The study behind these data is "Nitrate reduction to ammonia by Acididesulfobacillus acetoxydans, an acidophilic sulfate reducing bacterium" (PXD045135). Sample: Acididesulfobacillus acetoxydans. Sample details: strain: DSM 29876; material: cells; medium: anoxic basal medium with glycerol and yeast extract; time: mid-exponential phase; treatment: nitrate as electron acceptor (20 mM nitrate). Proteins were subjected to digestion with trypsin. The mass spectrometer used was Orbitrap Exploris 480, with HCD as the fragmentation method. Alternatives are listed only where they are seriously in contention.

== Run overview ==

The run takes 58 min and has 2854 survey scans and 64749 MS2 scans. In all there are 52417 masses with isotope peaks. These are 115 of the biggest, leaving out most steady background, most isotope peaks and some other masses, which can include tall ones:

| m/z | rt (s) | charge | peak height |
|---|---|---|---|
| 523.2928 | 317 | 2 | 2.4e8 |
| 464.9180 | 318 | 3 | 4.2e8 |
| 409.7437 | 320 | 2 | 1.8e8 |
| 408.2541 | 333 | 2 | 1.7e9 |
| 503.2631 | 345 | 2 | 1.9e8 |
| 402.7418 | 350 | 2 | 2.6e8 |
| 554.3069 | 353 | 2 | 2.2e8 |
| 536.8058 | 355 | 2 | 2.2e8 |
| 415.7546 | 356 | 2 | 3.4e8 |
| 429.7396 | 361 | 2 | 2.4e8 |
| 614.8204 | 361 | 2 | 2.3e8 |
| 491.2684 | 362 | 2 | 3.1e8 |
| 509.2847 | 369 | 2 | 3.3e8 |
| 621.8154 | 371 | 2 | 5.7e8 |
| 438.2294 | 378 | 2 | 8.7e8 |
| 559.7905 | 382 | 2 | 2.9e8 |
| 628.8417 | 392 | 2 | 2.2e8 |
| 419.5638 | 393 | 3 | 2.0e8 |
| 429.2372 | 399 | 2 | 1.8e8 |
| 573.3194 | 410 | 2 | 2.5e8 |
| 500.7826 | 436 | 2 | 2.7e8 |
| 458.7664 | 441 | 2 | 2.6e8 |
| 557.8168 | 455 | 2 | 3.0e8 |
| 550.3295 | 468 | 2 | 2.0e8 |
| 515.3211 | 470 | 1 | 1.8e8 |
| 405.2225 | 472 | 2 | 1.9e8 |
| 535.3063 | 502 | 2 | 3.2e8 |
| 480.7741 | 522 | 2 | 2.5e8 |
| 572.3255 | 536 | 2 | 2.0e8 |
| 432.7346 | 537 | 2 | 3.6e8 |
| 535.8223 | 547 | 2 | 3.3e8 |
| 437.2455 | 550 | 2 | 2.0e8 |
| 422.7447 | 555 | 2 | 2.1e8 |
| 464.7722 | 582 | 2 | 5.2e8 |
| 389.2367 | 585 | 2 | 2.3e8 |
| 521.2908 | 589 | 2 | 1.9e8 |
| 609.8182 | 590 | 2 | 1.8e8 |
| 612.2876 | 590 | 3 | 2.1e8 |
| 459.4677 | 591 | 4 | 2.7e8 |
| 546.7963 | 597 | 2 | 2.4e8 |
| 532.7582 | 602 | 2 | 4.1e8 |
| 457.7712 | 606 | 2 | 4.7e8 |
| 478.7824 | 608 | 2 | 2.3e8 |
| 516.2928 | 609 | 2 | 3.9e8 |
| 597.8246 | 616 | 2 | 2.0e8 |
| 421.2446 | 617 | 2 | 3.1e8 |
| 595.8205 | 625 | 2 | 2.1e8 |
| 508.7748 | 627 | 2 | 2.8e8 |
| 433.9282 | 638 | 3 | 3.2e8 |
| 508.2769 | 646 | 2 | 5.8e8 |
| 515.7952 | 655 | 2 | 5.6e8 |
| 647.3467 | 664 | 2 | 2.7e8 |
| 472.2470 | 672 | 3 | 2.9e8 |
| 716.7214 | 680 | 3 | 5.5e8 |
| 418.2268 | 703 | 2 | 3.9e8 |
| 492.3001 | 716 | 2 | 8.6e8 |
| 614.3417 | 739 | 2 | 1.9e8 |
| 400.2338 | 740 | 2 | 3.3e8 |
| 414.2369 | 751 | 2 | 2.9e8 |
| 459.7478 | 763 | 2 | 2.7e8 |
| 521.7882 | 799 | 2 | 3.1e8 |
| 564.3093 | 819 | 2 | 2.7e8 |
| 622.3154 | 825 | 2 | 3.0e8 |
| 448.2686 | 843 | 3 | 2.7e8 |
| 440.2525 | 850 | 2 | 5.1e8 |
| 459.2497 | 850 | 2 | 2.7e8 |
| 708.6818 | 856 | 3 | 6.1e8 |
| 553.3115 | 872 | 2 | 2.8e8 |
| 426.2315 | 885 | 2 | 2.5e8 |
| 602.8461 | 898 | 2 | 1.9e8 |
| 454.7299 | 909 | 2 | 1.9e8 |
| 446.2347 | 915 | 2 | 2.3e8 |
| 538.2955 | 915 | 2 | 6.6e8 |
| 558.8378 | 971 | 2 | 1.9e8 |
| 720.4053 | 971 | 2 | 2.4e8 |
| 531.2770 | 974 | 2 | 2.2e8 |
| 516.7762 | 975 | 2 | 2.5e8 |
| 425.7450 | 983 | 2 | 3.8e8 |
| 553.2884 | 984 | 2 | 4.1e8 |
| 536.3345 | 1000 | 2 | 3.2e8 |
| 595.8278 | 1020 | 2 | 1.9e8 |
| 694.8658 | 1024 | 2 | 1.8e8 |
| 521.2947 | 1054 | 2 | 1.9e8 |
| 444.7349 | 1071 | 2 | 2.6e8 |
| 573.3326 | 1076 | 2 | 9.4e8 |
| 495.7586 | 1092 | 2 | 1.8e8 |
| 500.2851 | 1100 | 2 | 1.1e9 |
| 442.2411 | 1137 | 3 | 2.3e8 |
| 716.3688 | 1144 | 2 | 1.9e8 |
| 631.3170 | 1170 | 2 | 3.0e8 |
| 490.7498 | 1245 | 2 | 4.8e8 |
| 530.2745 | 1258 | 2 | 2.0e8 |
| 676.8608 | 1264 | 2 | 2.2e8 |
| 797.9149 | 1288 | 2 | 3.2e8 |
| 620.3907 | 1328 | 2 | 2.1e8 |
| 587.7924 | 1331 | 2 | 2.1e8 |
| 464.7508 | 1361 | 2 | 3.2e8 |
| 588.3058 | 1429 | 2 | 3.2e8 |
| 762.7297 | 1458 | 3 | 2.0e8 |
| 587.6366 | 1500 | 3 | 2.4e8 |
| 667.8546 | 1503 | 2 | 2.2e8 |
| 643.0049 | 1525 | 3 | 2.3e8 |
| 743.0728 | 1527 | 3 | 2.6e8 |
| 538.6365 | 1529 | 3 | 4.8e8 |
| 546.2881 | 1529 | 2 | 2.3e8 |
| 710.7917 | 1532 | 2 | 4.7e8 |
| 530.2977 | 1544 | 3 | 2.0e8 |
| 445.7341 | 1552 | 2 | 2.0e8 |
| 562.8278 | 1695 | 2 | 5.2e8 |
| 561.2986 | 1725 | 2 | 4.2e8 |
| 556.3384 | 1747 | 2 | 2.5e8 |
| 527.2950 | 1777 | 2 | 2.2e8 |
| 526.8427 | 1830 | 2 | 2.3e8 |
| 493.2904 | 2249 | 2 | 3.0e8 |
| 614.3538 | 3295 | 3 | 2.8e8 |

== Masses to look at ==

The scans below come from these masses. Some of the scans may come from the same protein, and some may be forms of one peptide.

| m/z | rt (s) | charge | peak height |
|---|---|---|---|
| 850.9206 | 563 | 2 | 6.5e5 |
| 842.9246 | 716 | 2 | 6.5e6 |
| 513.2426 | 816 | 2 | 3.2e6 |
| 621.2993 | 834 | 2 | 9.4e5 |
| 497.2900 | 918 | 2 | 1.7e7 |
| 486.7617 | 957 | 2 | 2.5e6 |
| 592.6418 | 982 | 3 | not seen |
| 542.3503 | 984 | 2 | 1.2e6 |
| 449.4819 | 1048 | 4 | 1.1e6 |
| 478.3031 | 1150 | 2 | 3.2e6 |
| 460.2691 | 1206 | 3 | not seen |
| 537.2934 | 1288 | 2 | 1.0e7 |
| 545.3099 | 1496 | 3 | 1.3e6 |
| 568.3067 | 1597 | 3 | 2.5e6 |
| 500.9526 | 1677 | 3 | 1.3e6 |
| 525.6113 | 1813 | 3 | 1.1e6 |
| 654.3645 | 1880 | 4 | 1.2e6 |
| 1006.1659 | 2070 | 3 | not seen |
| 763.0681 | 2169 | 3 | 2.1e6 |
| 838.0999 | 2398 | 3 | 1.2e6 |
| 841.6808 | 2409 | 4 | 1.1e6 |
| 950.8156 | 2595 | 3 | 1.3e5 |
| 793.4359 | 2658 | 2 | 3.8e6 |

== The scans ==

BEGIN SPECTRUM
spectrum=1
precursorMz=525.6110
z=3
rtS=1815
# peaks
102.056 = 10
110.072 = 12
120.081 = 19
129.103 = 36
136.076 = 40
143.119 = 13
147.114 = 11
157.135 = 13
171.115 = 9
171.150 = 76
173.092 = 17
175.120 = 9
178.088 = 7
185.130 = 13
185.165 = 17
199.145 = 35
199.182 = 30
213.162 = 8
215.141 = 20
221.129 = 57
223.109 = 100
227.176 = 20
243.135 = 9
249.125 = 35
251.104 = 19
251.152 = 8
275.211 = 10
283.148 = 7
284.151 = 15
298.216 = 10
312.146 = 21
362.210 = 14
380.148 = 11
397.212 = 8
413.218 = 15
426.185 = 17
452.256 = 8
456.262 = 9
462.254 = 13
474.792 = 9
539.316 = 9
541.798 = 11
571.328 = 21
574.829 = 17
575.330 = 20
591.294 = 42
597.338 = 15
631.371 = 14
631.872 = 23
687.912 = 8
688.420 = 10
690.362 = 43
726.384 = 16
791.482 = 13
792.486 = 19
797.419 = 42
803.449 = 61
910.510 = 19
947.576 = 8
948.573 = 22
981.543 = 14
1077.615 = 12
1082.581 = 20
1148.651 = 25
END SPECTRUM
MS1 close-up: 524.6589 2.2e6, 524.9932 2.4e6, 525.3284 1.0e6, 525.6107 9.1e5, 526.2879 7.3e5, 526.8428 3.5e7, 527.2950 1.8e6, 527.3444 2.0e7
Sequences that fit:
* SYEITALAEALHEK | confident
Fragment ions: {"imm. E": 102.056, "imm. H": 110.072, "y1-H2O": 129.103, "imm. Y": 136.076, "y1": 147.114, "a2": 223.109, "b2": 251.104, "b3": 380.148, "y3": 413.218, "y10 2+": 541.798, "y5": 597.338, "y6": 726.384, "y7": 797.419, "y8": 910.510, "y9": 981.543, "y10": 1082.581}

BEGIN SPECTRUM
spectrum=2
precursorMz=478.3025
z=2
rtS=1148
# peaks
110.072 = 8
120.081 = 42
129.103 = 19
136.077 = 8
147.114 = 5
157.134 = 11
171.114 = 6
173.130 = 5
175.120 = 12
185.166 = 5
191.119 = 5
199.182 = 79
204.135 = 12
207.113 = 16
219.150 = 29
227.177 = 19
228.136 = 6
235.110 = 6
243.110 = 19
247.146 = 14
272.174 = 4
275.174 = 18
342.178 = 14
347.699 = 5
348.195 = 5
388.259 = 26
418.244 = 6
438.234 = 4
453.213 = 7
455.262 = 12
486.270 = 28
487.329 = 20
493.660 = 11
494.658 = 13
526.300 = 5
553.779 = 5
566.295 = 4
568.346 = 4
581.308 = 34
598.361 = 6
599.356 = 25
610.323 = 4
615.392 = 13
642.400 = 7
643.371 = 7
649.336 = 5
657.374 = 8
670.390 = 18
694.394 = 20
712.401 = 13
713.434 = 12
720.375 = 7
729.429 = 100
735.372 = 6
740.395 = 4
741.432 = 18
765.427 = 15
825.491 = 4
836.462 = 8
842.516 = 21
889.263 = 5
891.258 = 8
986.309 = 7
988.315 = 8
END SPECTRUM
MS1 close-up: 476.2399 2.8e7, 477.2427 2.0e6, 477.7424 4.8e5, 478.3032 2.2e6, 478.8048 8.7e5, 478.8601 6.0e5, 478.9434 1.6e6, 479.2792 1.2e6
Sequences that fit:
* LLNQVLAGK | confident
Fragment ions: {"y1-H2O": 129.103, "y1": 147.114, "a2": 199.182, "y2": 204.135, "b2": 227.177, "y3": 275.174, "NQV internal": 342.178, "y4": 388.259, "LNQV internal": 455.262, "y5": 487.329, "b5": 568.346, "y6-NH3": 598.361, "y6": 615.392, "y7-NH3": 712.401, "y7": 729.429, "y8-NH3": 825.491, "y8": 842.516}
Another precursor seems to contribute: RSLELAAIYDRK, 3+, precursor 478.94. Ions: y3 418.244, b4 486.270, y4 581.308, b5 599.356, b6 670.390, y5 694.394, b7 741.432, y6 765.427

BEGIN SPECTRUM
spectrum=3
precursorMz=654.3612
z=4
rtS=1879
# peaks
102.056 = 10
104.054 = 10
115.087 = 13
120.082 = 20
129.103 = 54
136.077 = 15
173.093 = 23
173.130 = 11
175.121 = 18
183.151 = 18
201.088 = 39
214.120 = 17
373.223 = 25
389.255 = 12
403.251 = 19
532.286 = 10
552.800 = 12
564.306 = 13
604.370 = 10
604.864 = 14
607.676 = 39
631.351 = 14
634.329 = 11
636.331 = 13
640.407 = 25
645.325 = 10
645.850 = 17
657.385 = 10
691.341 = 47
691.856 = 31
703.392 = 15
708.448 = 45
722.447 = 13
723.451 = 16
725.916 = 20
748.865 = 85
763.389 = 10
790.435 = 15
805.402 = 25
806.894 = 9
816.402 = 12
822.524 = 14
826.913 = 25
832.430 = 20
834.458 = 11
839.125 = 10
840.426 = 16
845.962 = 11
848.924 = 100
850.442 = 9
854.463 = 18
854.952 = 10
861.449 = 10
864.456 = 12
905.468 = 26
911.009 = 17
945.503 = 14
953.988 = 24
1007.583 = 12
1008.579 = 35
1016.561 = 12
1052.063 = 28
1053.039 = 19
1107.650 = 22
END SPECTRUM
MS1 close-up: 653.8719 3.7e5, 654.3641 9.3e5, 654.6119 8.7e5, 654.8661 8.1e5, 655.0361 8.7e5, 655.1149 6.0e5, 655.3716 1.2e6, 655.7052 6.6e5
Sequences that fit:
* VNGLKPVPLSLDNYFLAREDTPR | confident
Fragment ions: {"imm. E": 102.056, "imm. F": 120.082, "imm. Y": 136.077, "y1": 175.121, "b2": 214.120, "y3": 373.223, "b8 2+": 403.251, "y9 2+": 552.800, "y10 2+": 634.329, "y16 3+": 636.331, "y11 2+": 691.341, "b7": 708.448, "y12 2+": 748.865, "y13 2+": 805.402, "y22 3+": 839.125, "y14-NH3 2+": 840.426, "y14 2+": 848.924, "y15 2+": 905.468, "y16 2+": 953.988, "y18 2+": 1052.063}

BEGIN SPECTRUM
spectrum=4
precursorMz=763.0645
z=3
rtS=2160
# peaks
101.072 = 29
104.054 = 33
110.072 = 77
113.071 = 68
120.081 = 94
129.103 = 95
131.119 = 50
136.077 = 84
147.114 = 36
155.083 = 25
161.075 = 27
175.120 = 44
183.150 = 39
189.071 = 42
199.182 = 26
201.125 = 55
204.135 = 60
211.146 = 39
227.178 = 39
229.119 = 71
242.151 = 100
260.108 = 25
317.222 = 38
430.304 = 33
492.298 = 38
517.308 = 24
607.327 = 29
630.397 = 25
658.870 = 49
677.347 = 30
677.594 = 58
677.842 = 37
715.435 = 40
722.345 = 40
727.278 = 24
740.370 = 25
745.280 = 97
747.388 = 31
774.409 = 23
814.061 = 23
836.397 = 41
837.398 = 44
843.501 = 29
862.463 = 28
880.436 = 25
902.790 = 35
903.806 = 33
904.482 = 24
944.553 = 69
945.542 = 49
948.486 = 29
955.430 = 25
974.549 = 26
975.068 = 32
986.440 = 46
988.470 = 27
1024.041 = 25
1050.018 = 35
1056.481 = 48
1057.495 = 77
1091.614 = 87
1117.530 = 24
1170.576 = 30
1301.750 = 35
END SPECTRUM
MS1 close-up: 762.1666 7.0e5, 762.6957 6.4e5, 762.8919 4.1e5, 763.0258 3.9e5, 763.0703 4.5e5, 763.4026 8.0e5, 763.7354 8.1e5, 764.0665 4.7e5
Sequences that fit:
* LQPENSAMDPIFTQDAVILGK | confident
Fragment ions: {"imm. Q": 101.072, "imm. M": 104.054, "imm. F": 120.081, "y1-H2O": 129.103, "y1": 147.114, "y2": 204.135, "b2": 242.151, "y3": 317.222, "y4": 430.304, "y7": 715.435, "b7-H2O": 722.345, "b7": 740.370, "y14 2+": 774.409, "y8": 843.501, "y9": 944.553, "b9": 986.440, "y10": 1091.614, "y12": 1301.750}
Another precursor seems to contribute: GMAAYAEHALTLGYNDDGIFR, 3+, precursor 762.37. Ions: y1 175.120, b2 189.071, b3 260.108, y4 492.298, y5 607.327, y7 836.397, y9 1056.481

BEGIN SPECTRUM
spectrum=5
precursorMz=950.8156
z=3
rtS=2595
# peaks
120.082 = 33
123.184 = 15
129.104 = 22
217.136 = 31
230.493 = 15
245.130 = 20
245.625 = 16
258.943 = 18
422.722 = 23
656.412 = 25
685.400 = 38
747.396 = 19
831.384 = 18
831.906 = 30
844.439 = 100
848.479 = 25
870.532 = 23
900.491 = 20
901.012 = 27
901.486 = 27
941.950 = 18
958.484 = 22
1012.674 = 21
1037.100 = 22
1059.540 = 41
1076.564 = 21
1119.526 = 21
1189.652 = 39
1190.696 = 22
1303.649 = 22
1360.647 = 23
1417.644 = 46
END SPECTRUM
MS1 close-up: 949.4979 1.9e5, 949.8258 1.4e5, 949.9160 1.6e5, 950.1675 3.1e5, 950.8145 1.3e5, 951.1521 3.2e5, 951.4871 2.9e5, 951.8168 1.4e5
Sequences that fit:
* MIGKLLLTGFDPFGGDETNPSWEAVR | fairly confident
Fragment ions: {"imm. F": 120.082, "a2": 217.136, "b2": 245.130, "y7 2+": 422.722, "b6": 656.412, "y15 2+": 831.384, "y7": 844.439, "b8": 870.532, "y8": 958.484, "y9": 1059.540, "b11": 1189.652, "y24 2+": 1303.649, "y13": 1417.644}

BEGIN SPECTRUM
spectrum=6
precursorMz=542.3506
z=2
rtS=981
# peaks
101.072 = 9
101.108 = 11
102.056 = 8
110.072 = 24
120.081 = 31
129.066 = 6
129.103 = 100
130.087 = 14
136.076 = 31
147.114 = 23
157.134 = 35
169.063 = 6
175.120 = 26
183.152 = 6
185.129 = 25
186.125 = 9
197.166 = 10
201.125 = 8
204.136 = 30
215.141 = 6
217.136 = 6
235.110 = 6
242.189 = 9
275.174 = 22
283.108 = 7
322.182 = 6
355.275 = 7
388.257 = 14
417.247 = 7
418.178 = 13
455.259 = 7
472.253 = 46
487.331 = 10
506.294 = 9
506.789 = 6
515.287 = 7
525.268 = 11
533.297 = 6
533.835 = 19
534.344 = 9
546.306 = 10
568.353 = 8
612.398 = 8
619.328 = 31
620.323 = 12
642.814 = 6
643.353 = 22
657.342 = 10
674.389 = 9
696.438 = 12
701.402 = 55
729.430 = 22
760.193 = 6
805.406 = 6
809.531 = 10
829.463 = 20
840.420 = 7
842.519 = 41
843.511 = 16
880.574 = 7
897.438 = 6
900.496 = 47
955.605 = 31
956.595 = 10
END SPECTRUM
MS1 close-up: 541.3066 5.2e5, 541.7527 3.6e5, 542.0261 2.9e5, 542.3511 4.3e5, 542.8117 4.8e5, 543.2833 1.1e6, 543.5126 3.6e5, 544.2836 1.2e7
Relative to scan 2, the neutral mass is about 128.10 Da heavier. Recurring here: scan 2's y1, y2, y3, y4, y5, y7 and y8. Moved by the same mass: that scan's b2 to 355.275 (b3 here), b5 to 696.438 (b6 here).
Sequences that fit:
* KLLNQVLAGK | confident
Fragment ions: {"imm. Q": 101.072, "a1": 101.108, "y1-H2O": 129.103, "y1-NH3": 130.087, "y1": 147.114, "y2-H2O": 186.125, "y2": 204.136, "b2": 242.189, "y3": 275.174, "b3": 355.275, "y4": 388.257, "y5": 487.331, "precursor-NH3 2+": 533.835, "b6": 696.438, "y7": 729.430, "b7": 809.531, "y8": 842.519, "b8": 880.574, "y9": 955.605}
Another precursor seems to contribute: ALAQGQVELR, 2+, precursor 542.81. Ions: y1 175.120, b2 185.129, y3 417.247, y6 701.402, y7 829.463, y8 900.496

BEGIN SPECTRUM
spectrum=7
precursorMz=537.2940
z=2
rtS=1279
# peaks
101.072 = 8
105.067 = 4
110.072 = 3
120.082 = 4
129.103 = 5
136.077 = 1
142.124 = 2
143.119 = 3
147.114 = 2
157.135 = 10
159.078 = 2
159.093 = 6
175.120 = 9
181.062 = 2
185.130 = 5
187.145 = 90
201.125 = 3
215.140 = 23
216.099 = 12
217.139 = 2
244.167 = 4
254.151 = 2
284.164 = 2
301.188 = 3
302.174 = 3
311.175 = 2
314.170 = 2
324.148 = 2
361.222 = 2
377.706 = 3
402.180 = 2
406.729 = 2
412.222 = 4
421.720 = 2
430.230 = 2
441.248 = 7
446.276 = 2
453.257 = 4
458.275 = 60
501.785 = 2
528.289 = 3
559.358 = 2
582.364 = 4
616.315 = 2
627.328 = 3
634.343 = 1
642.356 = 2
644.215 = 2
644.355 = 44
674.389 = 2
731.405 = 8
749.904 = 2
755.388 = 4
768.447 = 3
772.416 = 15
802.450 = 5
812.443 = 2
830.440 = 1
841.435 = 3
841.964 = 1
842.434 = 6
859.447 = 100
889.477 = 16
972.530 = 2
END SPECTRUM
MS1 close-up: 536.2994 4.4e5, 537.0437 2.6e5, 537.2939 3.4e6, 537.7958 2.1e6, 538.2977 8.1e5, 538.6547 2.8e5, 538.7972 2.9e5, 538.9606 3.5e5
Sequences that fit:
* TLSQWPSVR | confident
Fragment ions: {"imm. Q": 101.072, "imm. W": 159.093, "y1": 175.120, "a2": 187.145, "LS internal": 201.125, "b2": 215.140, "SQ internal": 216.099, "b3-H2O": 284.164, "b3": 302.174, "y5-NH3 2+": 314.170, "y3": 361.222, "y6-H2O 2+": 377.706, "SQW internal": 402.180, "b4-H2O": 412.222, "b4": 430.230, "y4-NH3": 441.248, "y4": 458.275, "precursor-H2O 2+": 528.289, "b5": 616.315, "y5-NH3": 627.328, "y5": 644.355, "y6-NH3": 755.388, "y6": 772.416, "y7-H2O": 841.435, "y7": 859.447, "y8": 972.530}
Another precursor seems to contribute: ALSAGDISLAR, 2+, precursor 537.30. Ions: b2 185.130, y4 446.276, y5 559.358, y6 674.389, y7 731.405, y8 802.450, y9 889.477

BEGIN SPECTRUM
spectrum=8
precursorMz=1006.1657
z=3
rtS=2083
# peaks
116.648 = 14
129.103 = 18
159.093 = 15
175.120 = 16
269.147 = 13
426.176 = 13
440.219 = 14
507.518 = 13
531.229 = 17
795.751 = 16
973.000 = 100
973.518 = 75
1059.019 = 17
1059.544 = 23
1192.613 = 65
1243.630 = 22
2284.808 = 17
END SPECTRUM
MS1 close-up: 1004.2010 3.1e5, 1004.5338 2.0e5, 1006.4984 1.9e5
Sequences that fit:
* DASWATPAVGDPGYGEVEGGKNGWQIVVR isolated at M+1 | tentative
Fragment ions: {"imm. W": 159.093, "y1": 175.120, "PAVGD internal": 440.219, "b5": 531.229, "y18 2+": 973.000, "y20 2+": 1059.019, "y23 2+": 1192.613}

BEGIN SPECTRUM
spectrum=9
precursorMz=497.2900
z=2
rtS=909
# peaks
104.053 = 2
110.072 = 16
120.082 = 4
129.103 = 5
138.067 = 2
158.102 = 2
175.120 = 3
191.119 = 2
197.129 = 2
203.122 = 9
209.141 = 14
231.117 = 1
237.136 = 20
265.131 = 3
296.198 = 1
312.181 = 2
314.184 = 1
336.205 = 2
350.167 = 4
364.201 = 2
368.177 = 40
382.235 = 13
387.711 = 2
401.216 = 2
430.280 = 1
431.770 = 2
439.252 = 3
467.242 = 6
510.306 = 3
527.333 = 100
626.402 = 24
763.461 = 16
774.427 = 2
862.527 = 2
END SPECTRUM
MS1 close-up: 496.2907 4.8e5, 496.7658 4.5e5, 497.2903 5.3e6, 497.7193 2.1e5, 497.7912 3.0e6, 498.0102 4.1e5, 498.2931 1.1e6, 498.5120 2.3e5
Sequences that fit:
* MVHVPVVGR | confident
Fragment ions: {"imm. M": 104.053, "imm. H": 110.072, "y1": 175.120, "VP internal": 197.129, "a2": 203.122, "VH-CO internal": 209.141, "b2": 231.117, "VH internal": 237.136, "VPV internal": 296.198, "y3-NH3": 314.184, "VHV internal": 336.205, "b3-H2O": 350.167, "b3": 368.177, "y7 2+": 382.235, "y4": 430.280, "y8 2+": 431.770, "a4": 439.252, "b4": 467.242, "y5-NH3": 510.306, "y5": 527.333, "y6": 626.402, "y7": 763.461, "y8": 862.527}

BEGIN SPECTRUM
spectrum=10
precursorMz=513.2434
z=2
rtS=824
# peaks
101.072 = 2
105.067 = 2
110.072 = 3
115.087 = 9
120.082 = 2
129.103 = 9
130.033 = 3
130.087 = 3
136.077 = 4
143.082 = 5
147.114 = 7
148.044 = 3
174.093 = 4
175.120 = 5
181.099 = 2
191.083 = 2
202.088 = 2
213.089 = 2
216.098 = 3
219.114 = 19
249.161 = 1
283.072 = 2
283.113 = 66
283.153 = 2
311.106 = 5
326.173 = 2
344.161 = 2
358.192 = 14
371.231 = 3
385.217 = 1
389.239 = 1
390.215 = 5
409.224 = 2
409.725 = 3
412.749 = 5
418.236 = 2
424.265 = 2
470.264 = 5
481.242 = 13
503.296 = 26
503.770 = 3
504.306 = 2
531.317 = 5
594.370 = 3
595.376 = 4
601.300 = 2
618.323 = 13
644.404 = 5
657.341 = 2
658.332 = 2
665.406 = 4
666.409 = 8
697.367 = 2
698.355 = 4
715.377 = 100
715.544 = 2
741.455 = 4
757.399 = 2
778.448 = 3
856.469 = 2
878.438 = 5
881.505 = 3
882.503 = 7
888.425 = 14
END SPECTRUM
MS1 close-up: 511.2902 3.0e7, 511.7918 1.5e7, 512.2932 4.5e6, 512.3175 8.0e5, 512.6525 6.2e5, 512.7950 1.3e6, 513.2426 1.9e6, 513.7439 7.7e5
Sequences that fit:
* M(ox)YPDLSQR | confident
Fragment ions: {"imm. Q": 101.072, "imm. Y": 136.077, "y1": 175.120, "PD internal": 213.089, "SQ internal": 216.098, "a2": 283.113, "b2": 311.106, "PDL internal": 326.173, "b3-CH4SO": 344.161, "y6 2+": 358.192, "y3": 390.215, "precursor-CH4SO 2+": 481.242, "y4": 503.296, "y5-NH3": 601.300, "y5": 618.323, "y6-H2O": 697.367, "y6-NH3": 698.355, "y6": 715.377, "y7": 878.438}

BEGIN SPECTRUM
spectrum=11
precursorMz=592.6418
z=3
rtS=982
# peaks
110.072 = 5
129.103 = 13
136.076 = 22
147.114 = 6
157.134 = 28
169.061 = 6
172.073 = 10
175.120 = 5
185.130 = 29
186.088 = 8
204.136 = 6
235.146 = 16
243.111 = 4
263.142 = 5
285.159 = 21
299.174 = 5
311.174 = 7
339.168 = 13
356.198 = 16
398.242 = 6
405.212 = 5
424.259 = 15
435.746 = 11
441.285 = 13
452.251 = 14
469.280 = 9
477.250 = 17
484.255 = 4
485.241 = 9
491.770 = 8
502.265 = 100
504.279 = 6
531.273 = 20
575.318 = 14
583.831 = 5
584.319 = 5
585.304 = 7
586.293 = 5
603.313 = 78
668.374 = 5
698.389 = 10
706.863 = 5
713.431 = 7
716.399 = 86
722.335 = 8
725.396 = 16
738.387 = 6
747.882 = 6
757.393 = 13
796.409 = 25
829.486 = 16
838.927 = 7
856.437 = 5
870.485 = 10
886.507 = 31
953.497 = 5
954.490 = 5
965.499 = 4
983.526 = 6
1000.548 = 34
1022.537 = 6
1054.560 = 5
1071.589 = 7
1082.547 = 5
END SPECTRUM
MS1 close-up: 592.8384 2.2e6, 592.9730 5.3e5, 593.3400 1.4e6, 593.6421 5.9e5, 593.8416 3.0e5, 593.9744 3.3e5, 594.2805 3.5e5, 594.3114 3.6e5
Sequences that fit:
* VYTDKFGNLYAGKDGK | fairly confident
Fragment ions: {"y1-H2O": 129.103, "imm. Y": 136.076, "y1": 147.114, "y2": 204.136, "a2": 235.146, "b2": 263.142, "y5": 504.279, "y6": 575.318, "y11 2+": 585.304, "y13 2+": 706.863, "y7": 738.387, "y14 2+": 757.393, "y15 2+": 838.927, "y9": 965.499, "y10": 1022.537}
Another precursor seems to contribute: LANGLLTPSNGK, 2+, precursor 592.84. Ions: b2 185.130, b3 299.174, b4 356.198, y4 405.212, b5 469.280, y5 502.265, y6 603.313, y7 716.399, y8 829.486, y9 886.507, y10 1000.548, y11 1071.589

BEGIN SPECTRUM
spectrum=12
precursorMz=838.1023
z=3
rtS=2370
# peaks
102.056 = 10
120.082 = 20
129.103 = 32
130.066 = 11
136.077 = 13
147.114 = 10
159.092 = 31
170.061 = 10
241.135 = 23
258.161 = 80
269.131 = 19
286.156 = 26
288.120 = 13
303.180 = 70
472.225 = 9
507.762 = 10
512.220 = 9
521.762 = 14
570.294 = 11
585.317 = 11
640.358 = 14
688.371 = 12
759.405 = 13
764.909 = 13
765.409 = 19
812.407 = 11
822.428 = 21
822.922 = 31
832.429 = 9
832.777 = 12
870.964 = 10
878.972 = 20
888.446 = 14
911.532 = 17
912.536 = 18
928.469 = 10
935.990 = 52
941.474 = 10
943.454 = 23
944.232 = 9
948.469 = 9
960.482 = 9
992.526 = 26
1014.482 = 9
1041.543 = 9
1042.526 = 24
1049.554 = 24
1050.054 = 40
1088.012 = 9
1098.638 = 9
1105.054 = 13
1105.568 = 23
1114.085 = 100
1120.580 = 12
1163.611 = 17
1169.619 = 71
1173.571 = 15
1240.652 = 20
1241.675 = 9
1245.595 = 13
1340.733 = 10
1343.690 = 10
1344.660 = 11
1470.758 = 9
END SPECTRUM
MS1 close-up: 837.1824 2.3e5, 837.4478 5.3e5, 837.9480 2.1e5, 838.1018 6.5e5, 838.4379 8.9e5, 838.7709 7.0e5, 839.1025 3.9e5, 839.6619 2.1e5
Sequences that fit:
* WVENLNLDEVSDINRIIADQR | confident
Fragment ions: {"imm. E": 102.056, "imm. W": 159.092, "a2": 258.161, "b2": 286.156, "y2": 303.180, "y4-NH3": 472.225, "b4-NH3": 512.220, "y13 2+": 764.909, "y13 2+ isotope": 765.409, "y14 2+": 822.428, "precursor-NH3 3+": 832.429, "y15 2+": 878.972, "y16 2+": 935.990, "y17 2+": 992.526, "y18 2+": 1049.554, "y18 2+ isotope": 1050.054, "y9": 1098.638, "y19-H2O 2+": 1105.054, "b19 2+": 1105.568, "y19 2+": 1114.085, "y20 2+": 1163.611}
Another precursor seems to contribute: GRDAAVMANGVMVAPALEAAEELAR, 3+, precursor 838.10. Ions: y6 688.371, y7 759.405, y8 888.446, y11 1169.619

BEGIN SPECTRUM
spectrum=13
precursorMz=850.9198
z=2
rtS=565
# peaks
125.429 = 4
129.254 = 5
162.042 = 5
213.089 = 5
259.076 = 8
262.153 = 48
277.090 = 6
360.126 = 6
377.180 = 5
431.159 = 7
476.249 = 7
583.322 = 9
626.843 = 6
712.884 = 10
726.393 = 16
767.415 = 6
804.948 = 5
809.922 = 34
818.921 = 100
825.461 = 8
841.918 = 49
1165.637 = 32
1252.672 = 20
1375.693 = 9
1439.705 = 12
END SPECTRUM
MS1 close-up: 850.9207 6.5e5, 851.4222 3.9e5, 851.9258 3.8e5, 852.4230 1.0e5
Sequences that fit:
* EM(ox)TASPDKVHIVDSR | confident
Fragment ions: {"b2-CH4SO": 213.089, "b2-H2O": 259.076, "y2": 262.153, "b2": 277.090, "b3-H2O": 360.126, "y3": 377.180, "b4-H2O": 431.159, "y4": 476.249, "y10 2+": 583.322, "y11 2+": 626.843, "y13 2+": 712.884, "y6": 726.393, "precursor-CH4SO 2+": 818.921, "y7": 825.461, "precursor-H2O 2+": 841.918, "y10": 1165.637, "y11": 1252.672, "b13-CH4SO": 1375.693, "b13": 1439.705}

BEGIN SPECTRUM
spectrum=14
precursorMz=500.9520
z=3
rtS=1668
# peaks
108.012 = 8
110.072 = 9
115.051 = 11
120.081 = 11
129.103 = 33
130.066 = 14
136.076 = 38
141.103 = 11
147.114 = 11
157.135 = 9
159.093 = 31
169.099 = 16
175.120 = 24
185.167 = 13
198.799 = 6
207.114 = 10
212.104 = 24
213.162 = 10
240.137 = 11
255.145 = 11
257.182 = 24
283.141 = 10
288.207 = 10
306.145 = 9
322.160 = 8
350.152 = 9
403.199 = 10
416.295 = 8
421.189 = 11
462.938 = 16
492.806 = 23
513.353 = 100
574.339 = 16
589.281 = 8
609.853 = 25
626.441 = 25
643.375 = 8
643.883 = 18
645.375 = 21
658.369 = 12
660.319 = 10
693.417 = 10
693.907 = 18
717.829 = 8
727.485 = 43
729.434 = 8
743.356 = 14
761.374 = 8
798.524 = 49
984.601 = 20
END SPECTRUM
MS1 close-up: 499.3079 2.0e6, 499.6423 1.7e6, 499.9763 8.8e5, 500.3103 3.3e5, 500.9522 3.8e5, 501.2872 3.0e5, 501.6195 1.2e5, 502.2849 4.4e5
Sequences that fit:
* GGPAAYWATLPLKR | confident
Fragment ions: {"b2": 115.051, "imm. Y": 136.076, "PA-CO internal": 141.103, "imm. W": 159.093, "PA internal": 169.099, "y1": 175.120, "b3": 212.104, "PAA internal": 240.137, "a4": 255.145, "y4 2+": 257.182, "b4": 283.141, "AAY internal": 306.145, "YW internal": 350.152, "PAAY internal": 403.199, "y3": 416.295, "AYW internal": 421.189, "y12 3+": 462.938, "y8 2+": 492.806, "y4": 513.353, "y9 2+": 574.339, "PAAYW internal": 589.281, "y10 2+": 609.853, "y5": 626.441, "y11 2+": 645.375, "PAAYWA internal": 660.319, "y12 2+": 693.907, "y6": 727.485, "y7": 798.524, "y8": 984.601}

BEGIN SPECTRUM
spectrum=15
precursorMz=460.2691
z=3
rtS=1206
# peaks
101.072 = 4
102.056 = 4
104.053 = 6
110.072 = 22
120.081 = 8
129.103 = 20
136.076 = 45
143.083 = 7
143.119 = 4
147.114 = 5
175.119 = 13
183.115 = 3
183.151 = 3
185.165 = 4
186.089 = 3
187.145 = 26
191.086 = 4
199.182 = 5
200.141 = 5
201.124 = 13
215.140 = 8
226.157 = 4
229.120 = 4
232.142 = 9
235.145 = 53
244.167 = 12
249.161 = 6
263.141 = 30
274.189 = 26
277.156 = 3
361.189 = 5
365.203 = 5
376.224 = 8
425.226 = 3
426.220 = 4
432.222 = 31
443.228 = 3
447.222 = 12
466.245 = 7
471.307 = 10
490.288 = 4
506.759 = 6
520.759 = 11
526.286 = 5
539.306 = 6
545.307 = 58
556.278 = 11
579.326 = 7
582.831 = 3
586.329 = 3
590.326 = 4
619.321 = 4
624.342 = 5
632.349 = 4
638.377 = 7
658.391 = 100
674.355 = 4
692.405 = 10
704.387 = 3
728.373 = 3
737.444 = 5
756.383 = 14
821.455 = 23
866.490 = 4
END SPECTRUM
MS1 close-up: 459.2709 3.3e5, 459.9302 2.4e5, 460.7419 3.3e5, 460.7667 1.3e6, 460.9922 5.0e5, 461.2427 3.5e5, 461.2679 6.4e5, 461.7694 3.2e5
Sequences that fit:
* TLLGQEVVIHGGR | confident
Fragment ions: {"imm. Q": 101.072, "imm. E": 102.056, "imm. H": 110.072, "y1": 175.119, "a2": 187.145, "b2": 215.140, "y2": 232.142, "y4": 426.220, "y10 2+": 526.286, "y5": 539.306, "y11 2+": 582.831, "b6-H2O": 624.342, "y6": 638.377, "y7": 737.444, "y8": 866.490}
Another precursor seems to contribute: VYLLAEGR, 2+, precursor 460.77. Ions: b2 263.141, b3 376.224, y4 432.222, y5 545.307, y6 658.391, y7 821.455

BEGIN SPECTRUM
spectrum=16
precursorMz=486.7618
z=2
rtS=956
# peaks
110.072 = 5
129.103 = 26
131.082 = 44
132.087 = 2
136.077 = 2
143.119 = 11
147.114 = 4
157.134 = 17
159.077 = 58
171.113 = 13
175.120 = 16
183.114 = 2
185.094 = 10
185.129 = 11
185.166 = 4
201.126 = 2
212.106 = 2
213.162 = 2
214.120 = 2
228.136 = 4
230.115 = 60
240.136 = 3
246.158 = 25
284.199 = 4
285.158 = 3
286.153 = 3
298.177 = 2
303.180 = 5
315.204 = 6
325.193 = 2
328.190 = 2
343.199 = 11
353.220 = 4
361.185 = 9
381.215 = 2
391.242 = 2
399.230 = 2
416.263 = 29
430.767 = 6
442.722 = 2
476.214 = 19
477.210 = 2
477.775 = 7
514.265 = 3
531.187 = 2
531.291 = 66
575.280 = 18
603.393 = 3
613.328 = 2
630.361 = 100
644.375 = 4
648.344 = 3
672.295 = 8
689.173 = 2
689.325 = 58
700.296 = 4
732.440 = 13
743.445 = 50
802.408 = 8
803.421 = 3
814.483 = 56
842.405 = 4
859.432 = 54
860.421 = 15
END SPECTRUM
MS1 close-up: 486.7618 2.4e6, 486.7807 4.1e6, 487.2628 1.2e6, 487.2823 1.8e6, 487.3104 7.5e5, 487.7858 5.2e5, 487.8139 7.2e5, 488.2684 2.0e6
Sequences that fit:
* IGINVDDAR | confident
Fragment ions: {"a2": 143.119, "b2": 171.113, "y1": 175.120, "y2": 246.158, "b3": 284.199, "GIN internal": 285.158, "y3": 361.185, "b4-NH3": 381.215, "y4": 476.214, "y5": 575.280, "y6-NH3": 672.295, "y6": 689.325, "y7": 802.408, "y8-NH3": 842.405, "y8": 859.432}
Another precursor seems to contribute: SAALVDIQR, 2+, precursor 486.78. Ions: b2 159.077, b3 230.115, y2 303.180, b4 343.199, y3 416.263, y4 531.291, y5 630.361, y6 743.445, y7 814.483

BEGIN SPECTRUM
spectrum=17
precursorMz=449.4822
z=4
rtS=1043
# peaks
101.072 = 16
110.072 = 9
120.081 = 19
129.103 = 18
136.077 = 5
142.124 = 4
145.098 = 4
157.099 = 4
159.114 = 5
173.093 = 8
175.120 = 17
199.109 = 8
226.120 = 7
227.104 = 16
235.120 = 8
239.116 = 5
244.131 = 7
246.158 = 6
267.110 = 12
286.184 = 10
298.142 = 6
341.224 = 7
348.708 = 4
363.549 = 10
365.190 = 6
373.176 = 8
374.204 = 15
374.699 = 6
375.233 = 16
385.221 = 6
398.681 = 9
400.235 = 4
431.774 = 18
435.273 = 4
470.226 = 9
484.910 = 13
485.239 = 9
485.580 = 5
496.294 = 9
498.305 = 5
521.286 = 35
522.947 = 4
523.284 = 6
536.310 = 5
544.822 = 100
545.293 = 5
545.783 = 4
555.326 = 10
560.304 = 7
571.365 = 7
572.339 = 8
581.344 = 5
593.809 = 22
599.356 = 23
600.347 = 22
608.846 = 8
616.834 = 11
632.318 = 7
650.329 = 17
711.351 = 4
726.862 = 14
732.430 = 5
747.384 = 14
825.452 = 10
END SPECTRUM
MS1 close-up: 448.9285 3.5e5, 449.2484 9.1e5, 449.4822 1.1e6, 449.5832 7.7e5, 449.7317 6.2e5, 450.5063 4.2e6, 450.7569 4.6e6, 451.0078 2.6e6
Sequences that fit: unidentified

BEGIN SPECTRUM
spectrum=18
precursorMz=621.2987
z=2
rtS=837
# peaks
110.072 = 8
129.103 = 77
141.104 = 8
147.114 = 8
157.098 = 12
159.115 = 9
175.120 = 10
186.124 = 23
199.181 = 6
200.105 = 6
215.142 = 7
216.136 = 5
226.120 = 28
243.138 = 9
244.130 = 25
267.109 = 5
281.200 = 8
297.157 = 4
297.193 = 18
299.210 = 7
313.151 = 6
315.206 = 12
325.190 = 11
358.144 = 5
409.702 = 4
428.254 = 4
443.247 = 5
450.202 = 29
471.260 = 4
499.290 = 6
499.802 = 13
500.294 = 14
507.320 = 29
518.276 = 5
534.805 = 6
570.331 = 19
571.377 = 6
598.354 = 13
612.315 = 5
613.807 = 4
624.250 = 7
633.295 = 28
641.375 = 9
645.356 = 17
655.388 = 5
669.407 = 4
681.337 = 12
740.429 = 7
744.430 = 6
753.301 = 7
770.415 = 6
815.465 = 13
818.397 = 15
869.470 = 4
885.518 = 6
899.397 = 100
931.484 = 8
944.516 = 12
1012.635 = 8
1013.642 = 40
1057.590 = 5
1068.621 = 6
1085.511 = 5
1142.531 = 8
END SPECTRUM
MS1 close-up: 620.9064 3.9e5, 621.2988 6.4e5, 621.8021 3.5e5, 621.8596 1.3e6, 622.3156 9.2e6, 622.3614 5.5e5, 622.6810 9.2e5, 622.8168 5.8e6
Sequences that fit:
* VGSVPHPM(diox)EEK | doubtful
Fragment ions: {"imm. H": 110.072, "a2": 129.103, "y1": 147.114, "b2": 157.098, "a3": 216.136, "b3-H2O": 226.120, "b3": 244.130, "b4-H2O": 325.190, "y7 2+": 450.202, "PHPM(diox)E internal": 624.250, "y7": 899.397, "y10": 1142.531}

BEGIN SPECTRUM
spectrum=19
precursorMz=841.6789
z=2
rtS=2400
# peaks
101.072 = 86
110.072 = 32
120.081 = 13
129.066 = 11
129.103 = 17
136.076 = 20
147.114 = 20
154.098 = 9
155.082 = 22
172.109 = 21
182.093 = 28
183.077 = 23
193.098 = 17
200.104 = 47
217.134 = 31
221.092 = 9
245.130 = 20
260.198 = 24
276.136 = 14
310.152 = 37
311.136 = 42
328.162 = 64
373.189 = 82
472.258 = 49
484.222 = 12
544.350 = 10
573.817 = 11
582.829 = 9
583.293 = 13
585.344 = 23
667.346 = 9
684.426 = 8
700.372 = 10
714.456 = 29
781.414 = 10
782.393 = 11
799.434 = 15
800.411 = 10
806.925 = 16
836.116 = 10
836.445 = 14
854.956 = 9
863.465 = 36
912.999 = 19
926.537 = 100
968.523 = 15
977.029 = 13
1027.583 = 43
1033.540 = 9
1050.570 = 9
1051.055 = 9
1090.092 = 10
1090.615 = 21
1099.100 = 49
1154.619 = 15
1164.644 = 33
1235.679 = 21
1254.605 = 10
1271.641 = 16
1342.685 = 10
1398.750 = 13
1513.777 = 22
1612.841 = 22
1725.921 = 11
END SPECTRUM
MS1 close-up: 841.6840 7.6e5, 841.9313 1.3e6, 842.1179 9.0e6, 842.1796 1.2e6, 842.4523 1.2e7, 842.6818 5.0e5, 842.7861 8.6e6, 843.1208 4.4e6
Sequences that fit: no peptide assigned
A peptide near this m/z would explain some peaks: QAQPFQVIVDYAHTPDGLANVLK, 3+, precursor 842.12. Ions: y1 147.114, b2 200.104, y2 260.198, b3 328.162, y9 926.537, y10 1027.583, y11 1164.644, y12 1235.679, y15 1612.841, y16 1725.921

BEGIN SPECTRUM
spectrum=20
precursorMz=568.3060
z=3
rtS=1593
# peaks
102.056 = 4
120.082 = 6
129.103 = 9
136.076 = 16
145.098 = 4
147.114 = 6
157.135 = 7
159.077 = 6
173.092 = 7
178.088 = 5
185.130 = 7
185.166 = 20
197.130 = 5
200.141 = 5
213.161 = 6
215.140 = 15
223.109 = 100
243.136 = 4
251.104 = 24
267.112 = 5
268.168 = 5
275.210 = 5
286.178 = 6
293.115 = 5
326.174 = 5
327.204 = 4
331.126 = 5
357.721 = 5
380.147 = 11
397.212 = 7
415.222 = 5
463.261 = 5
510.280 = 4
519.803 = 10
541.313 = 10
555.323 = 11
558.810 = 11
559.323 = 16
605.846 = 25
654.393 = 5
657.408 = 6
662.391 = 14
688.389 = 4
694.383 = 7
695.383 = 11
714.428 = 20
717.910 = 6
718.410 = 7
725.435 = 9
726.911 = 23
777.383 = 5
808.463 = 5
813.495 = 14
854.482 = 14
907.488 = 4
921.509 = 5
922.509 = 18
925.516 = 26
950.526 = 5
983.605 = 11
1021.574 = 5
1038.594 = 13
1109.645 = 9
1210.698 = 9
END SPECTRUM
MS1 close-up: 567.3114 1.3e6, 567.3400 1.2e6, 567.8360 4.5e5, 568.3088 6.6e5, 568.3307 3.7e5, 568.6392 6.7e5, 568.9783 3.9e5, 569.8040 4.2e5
Compared with scan 1, this peptide measures about 128.09 Da heavier. Recurring here: that scan's b2, b3 and y1. Shifted by that mass: scan 1's y3 to 541.313 (y4 here), y5 to 725.435 (y6 here), y6 to 854.482 (y7 here), y7 to 925.516 (y8 here), y8 to 1038.594 (y9 here).
Sequences that fit:
* SYEITALAEALHEKK | confident
Fragment ions: {"imm. E": 102.056, "y1-H2O": 129.103, "imm. Y": 136.076, "TA-CO internal": 145.098, "y1": 147.114, "AL-CO internal": 157.135, "TA internal": 173.092, "AL internal": 185.130, "IT-H2O internal": 197.130, "IT internal": 215.140, "a2": 223.109, "EI internal": 243.136, "b2": 251.104, "HE internal": 267.112, "ITA-H2O internal": 268.168, "y2": 275.210, "ITA internal": 286.178, "YE internal": 293.115, "b3": 380.147, "EITA internal": 415.222, "y8 2+": 463.261, "y9 2+": 519.803, "y4": 541.313, "y10 2+": 555.323, "y11 2+": 605.846, "y5": 654.393, "y12 2+": 662.391, "y13-H2O 2+": 717.910, "y13-H2O 2+ isotope": 718.410, "y6": 725.435, "y13 2+": 726.911, "y7": 854.482, "y8": 925.516, "y9-NH3": 1021.574, "y9": 1038.594, "y10": 1109.645}
Another precursor seems to contribute: TGGDIYIGIVGPVRTGK, 3+, precursor 568.33. Ions: b2 159.077, b4 331.126, y6 657.408, y7 714.428, b8 777.383, y8 813.495, y10 983.605

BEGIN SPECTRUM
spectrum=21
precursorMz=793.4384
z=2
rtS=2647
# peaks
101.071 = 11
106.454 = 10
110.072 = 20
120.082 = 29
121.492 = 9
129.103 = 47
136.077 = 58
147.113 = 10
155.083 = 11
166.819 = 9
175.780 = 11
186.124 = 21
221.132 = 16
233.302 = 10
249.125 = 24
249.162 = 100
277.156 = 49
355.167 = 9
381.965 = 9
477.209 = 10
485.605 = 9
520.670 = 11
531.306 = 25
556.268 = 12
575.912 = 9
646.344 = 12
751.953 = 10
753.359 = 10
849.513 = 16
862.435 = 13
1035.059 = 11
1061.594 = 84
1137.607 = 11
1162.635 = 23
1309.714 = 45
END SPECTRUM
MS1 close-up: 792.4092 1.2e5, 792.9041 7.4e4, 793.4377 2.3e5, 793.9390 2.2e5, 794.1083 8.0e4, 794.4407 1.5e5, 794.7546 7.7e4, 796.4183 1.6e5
Sequences that fit:
* YIFTPDTLEFLVK | fairly confident
Fragment ions: {"imm. F": 120.082, "y1-H2O": 129.103, "imm. Y": 136.077, "y1": 147.113, "FT-CO internal": 221.132, "FT internal": 249.125, "a2": 249.162, "b2": 277.156, "y9 2+": 531.306, "PDTLE internal": 556.268, "y11-H2O 2+": 646.344, "y7": 849.513, "y9": 1061.594, "y10": 1162.635, "y11": 1309.714}

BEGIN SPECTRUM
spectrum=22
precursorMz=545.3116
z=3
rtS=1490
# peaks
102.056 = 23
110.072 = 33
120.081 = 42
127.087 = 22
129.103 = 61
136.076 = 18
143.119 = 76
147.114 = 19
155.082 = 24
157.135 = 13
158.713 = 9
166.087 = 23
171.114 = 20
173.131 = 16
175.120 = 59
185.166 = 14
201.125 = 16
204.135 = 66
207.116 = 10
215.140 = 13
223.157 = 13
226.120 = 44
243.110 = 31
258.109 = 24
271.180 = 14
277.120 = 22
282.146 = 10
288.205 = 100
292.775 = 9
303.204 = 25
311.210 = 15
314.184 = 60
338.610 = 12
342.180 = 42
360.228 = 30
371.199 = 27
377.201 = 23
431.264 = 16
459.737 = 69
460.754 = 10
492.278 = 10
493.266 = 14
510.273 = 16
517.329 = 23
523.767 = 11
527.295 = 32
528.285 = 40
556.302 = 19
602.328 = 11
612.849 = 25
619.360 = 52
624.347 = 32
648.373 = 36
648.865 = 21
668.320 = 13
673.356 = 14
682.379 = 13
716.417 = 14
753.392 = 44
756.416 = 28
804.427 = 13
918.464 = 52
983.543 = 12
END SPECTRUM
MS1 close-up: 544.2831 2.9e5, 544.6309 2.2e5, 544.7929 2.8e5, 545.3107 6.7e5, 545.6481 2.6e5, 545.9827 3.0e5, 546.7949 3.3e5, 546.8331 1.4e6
Sequences that fit:
* GPAIALGANIHPAIYR | confident
Fragment ions: {"imm. H": 110.072, "a2": 127.087, "imm. Y": 136.076, "b2": 155.082, "y1": 175.120, "b3": 226.120, "GAN internal": 243.110, "y8 2+": 492.278, "y10 2+": 556.302, "y5-NH3": 602.328, "y11 2+": 612.849, "y5": 619.360, "y12 2+": 648.373, "y6": 756.416, "y8": 983.543}

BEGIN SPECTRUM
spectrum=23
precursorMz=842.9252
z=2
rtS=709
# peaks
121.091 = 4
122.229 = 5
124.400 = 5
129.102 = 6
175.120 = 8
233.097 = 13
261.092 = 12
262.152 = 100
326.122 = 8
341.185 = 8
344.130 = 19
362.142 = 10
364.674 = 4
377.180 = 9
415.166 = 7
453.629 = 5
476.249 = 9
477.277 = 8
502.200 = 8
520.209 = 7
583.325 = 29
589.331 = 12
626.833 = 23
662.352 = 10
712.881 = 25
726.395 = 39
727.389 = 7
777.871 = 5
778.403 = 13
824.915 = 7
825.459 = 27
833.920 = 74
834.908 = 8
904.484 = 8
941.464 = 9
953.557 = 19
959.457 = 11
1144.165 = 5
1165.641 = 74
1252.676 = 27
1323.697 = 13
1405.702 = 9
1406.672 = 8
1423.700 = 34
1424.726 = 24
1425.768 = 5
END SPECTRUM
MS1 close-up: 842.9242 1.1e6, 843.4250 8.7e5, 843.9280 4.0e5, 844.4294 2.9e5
Compared with scan 13, the neutral mass is about 15.99 Da lighter. Recurring here: that scan's y4, y6, y7, y10, y10 2+, y11, y11 2+ and y13 2+. Shifted by that mass: that scan's b13 to 1423.700.
Sequences that fit:
* EMTASPDKVHIVDSR | confident
Fragment ions: {"y1": 175.120, "a2": 233.097, "b2": 261.092, "y2": 262.152, "PDK internal": 341.185, "b3-H2O": 344.130, "b3": 362.142, "y3": 377.180, "b4-H2O": 415.166, "y4": 476.249, "y8 2+": 477.277, "b5-H2O": 502.200, "b5": 520.209, "y10 2+": 583.325, "y5": 589.331, "y11 2+": 626.833, "y12 2+": 662.352, "y13 2+": 712.881, "y6": 726.395, "y14 2+": 778.403, "y7": 825.459, "precursor-H2O 2+": 833.920, "y8": 953.557, "b9": 959.457, "y10": 1165.641, "y11": 1252.676, "y12": 1323.697, "b13-H2O": 1405.702, "b13-NH3": 1406.672, "b13": 1423.700}

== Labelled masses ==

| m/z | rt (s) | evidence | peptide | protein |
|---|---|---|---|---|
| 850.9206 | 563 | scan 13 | EM(ox)TASPDKVHIVDSR | DegV domain-containing protein CPE0026 (A0A8S0XC30) |
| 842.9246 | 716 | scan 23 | EMTASPDKVHIVDSR | DegV domain-containing protein CPE0026 (A0A8S0XC30) |
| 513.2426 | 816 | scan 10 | M(ox)YPDLSQR | lexA |
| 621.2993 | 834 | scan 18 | VGSVPHPM(diox)EEK (only a guess) | Desulfoferrodoxin (A0A8S0WEM5), if the peptide is right |
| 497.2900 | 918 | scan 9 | MVHVPVVGR | lexA |
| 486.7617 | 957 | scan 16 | IGINVDDAR | pcp |
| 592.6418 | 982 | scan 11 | VYTDKFGNLYAGKDGK | Peptidase M42, domain 2 (A0A8S0WZA5) |
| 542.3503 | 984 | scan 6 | KLLNQVLAGK | Peptidase M42, domain 2 (A0A8S0WZA5) |
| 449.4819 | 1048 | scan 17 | unknown | - |
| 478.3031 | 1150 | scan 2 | LLNQVLAGK | Peptidase M42, domain 2 (A0A8S0WZA5) |
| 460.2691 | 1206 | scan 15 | TLLGQEVVIHGGR | Peptidase M42, domain 2 (A0A8S0WZA5) |
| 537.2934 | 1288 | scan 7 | TLSQWPSVR | Uridine kinase (A0A8S0VWP1) |
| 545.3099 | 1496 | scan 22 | GPAIALGANIHPAIYR | Peptidase M42, domain 2 (A0A8S0WZA5) |
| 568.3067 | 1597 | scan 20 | SYEITALAEALHEKK | Uridine kinase (A0A8S0VWP1) |
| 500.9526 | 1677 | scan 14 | GGPAAYWATLPLKR | pcp |
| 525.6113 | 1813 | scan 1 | SYEITALAEALHEK | Uridine kinase (A0A8S0VWP1) |
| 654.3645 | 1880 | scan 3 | VNGLKPVPLSLDNYFLAREDTPR | Uridine kinase (A0A8S0VWP1) |
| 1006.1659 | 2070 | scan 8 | DASWATPAVGDPGYGEVEGGKNGWQIVVR isolated at M+1 (uncertain) | pcp, if the peptide is right |
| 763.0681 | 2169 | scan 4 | LQPENSAMDPIFTQDAVILGK | lexA |
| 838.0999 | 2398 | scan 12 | WVENLNLDEVSDINRIIADQR | Uridine kinase (A0A8S0VWP1) |
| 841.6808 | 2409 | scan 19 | unknown | - |
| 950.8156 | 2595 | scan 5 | MIGKLLLTGFDPFGGDETNPSWEAVR | pcp |
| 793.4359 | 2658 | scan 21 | YIFTPDTLEFLVK | DegV domain-containing protein CPE0026 (A0A8S0XC30) |

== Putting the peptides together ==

- Scans 1, 3, 7, 12 and 20: 5 peptides of Uridine kinase (DEACI_1401, A0A8S0VWP1). These scans cover residues 150-185, 226-248 and 372-380 of its 465 residues.
- Scans 2, 6, 11, 15 and 22: 5 peptides of Peptidase M42, domain 2 (DEACI_2551, A0A8S0WZA5). These scans cover residues 44-59, 99-111, 168-177 and 253-268 of its 352 residues.
- Scans 4, 9 and 10: 3 peptides of LexA repressor (lexA, A0A8S0WPI3). These scans cover residues 1-8, 82-90 and 176-196 of its 205 residues.
- Scans 5, 14 and 16: 3 peptides of Pyrrolidone-carboxylate peptidase (pcp, A0A8S0WKR0). These scans cover residues 1-26, 147-155 and 172-185 of its 280 residues. Scan 8 may belong here too.
- Scans 13, 21 and 23: 2 peptides of DegV domain-containing protein CPE0026 (DEACI_2597, A0A8S0XC30). These scans cover residues 104-118 and 157-169 of its 285 residues.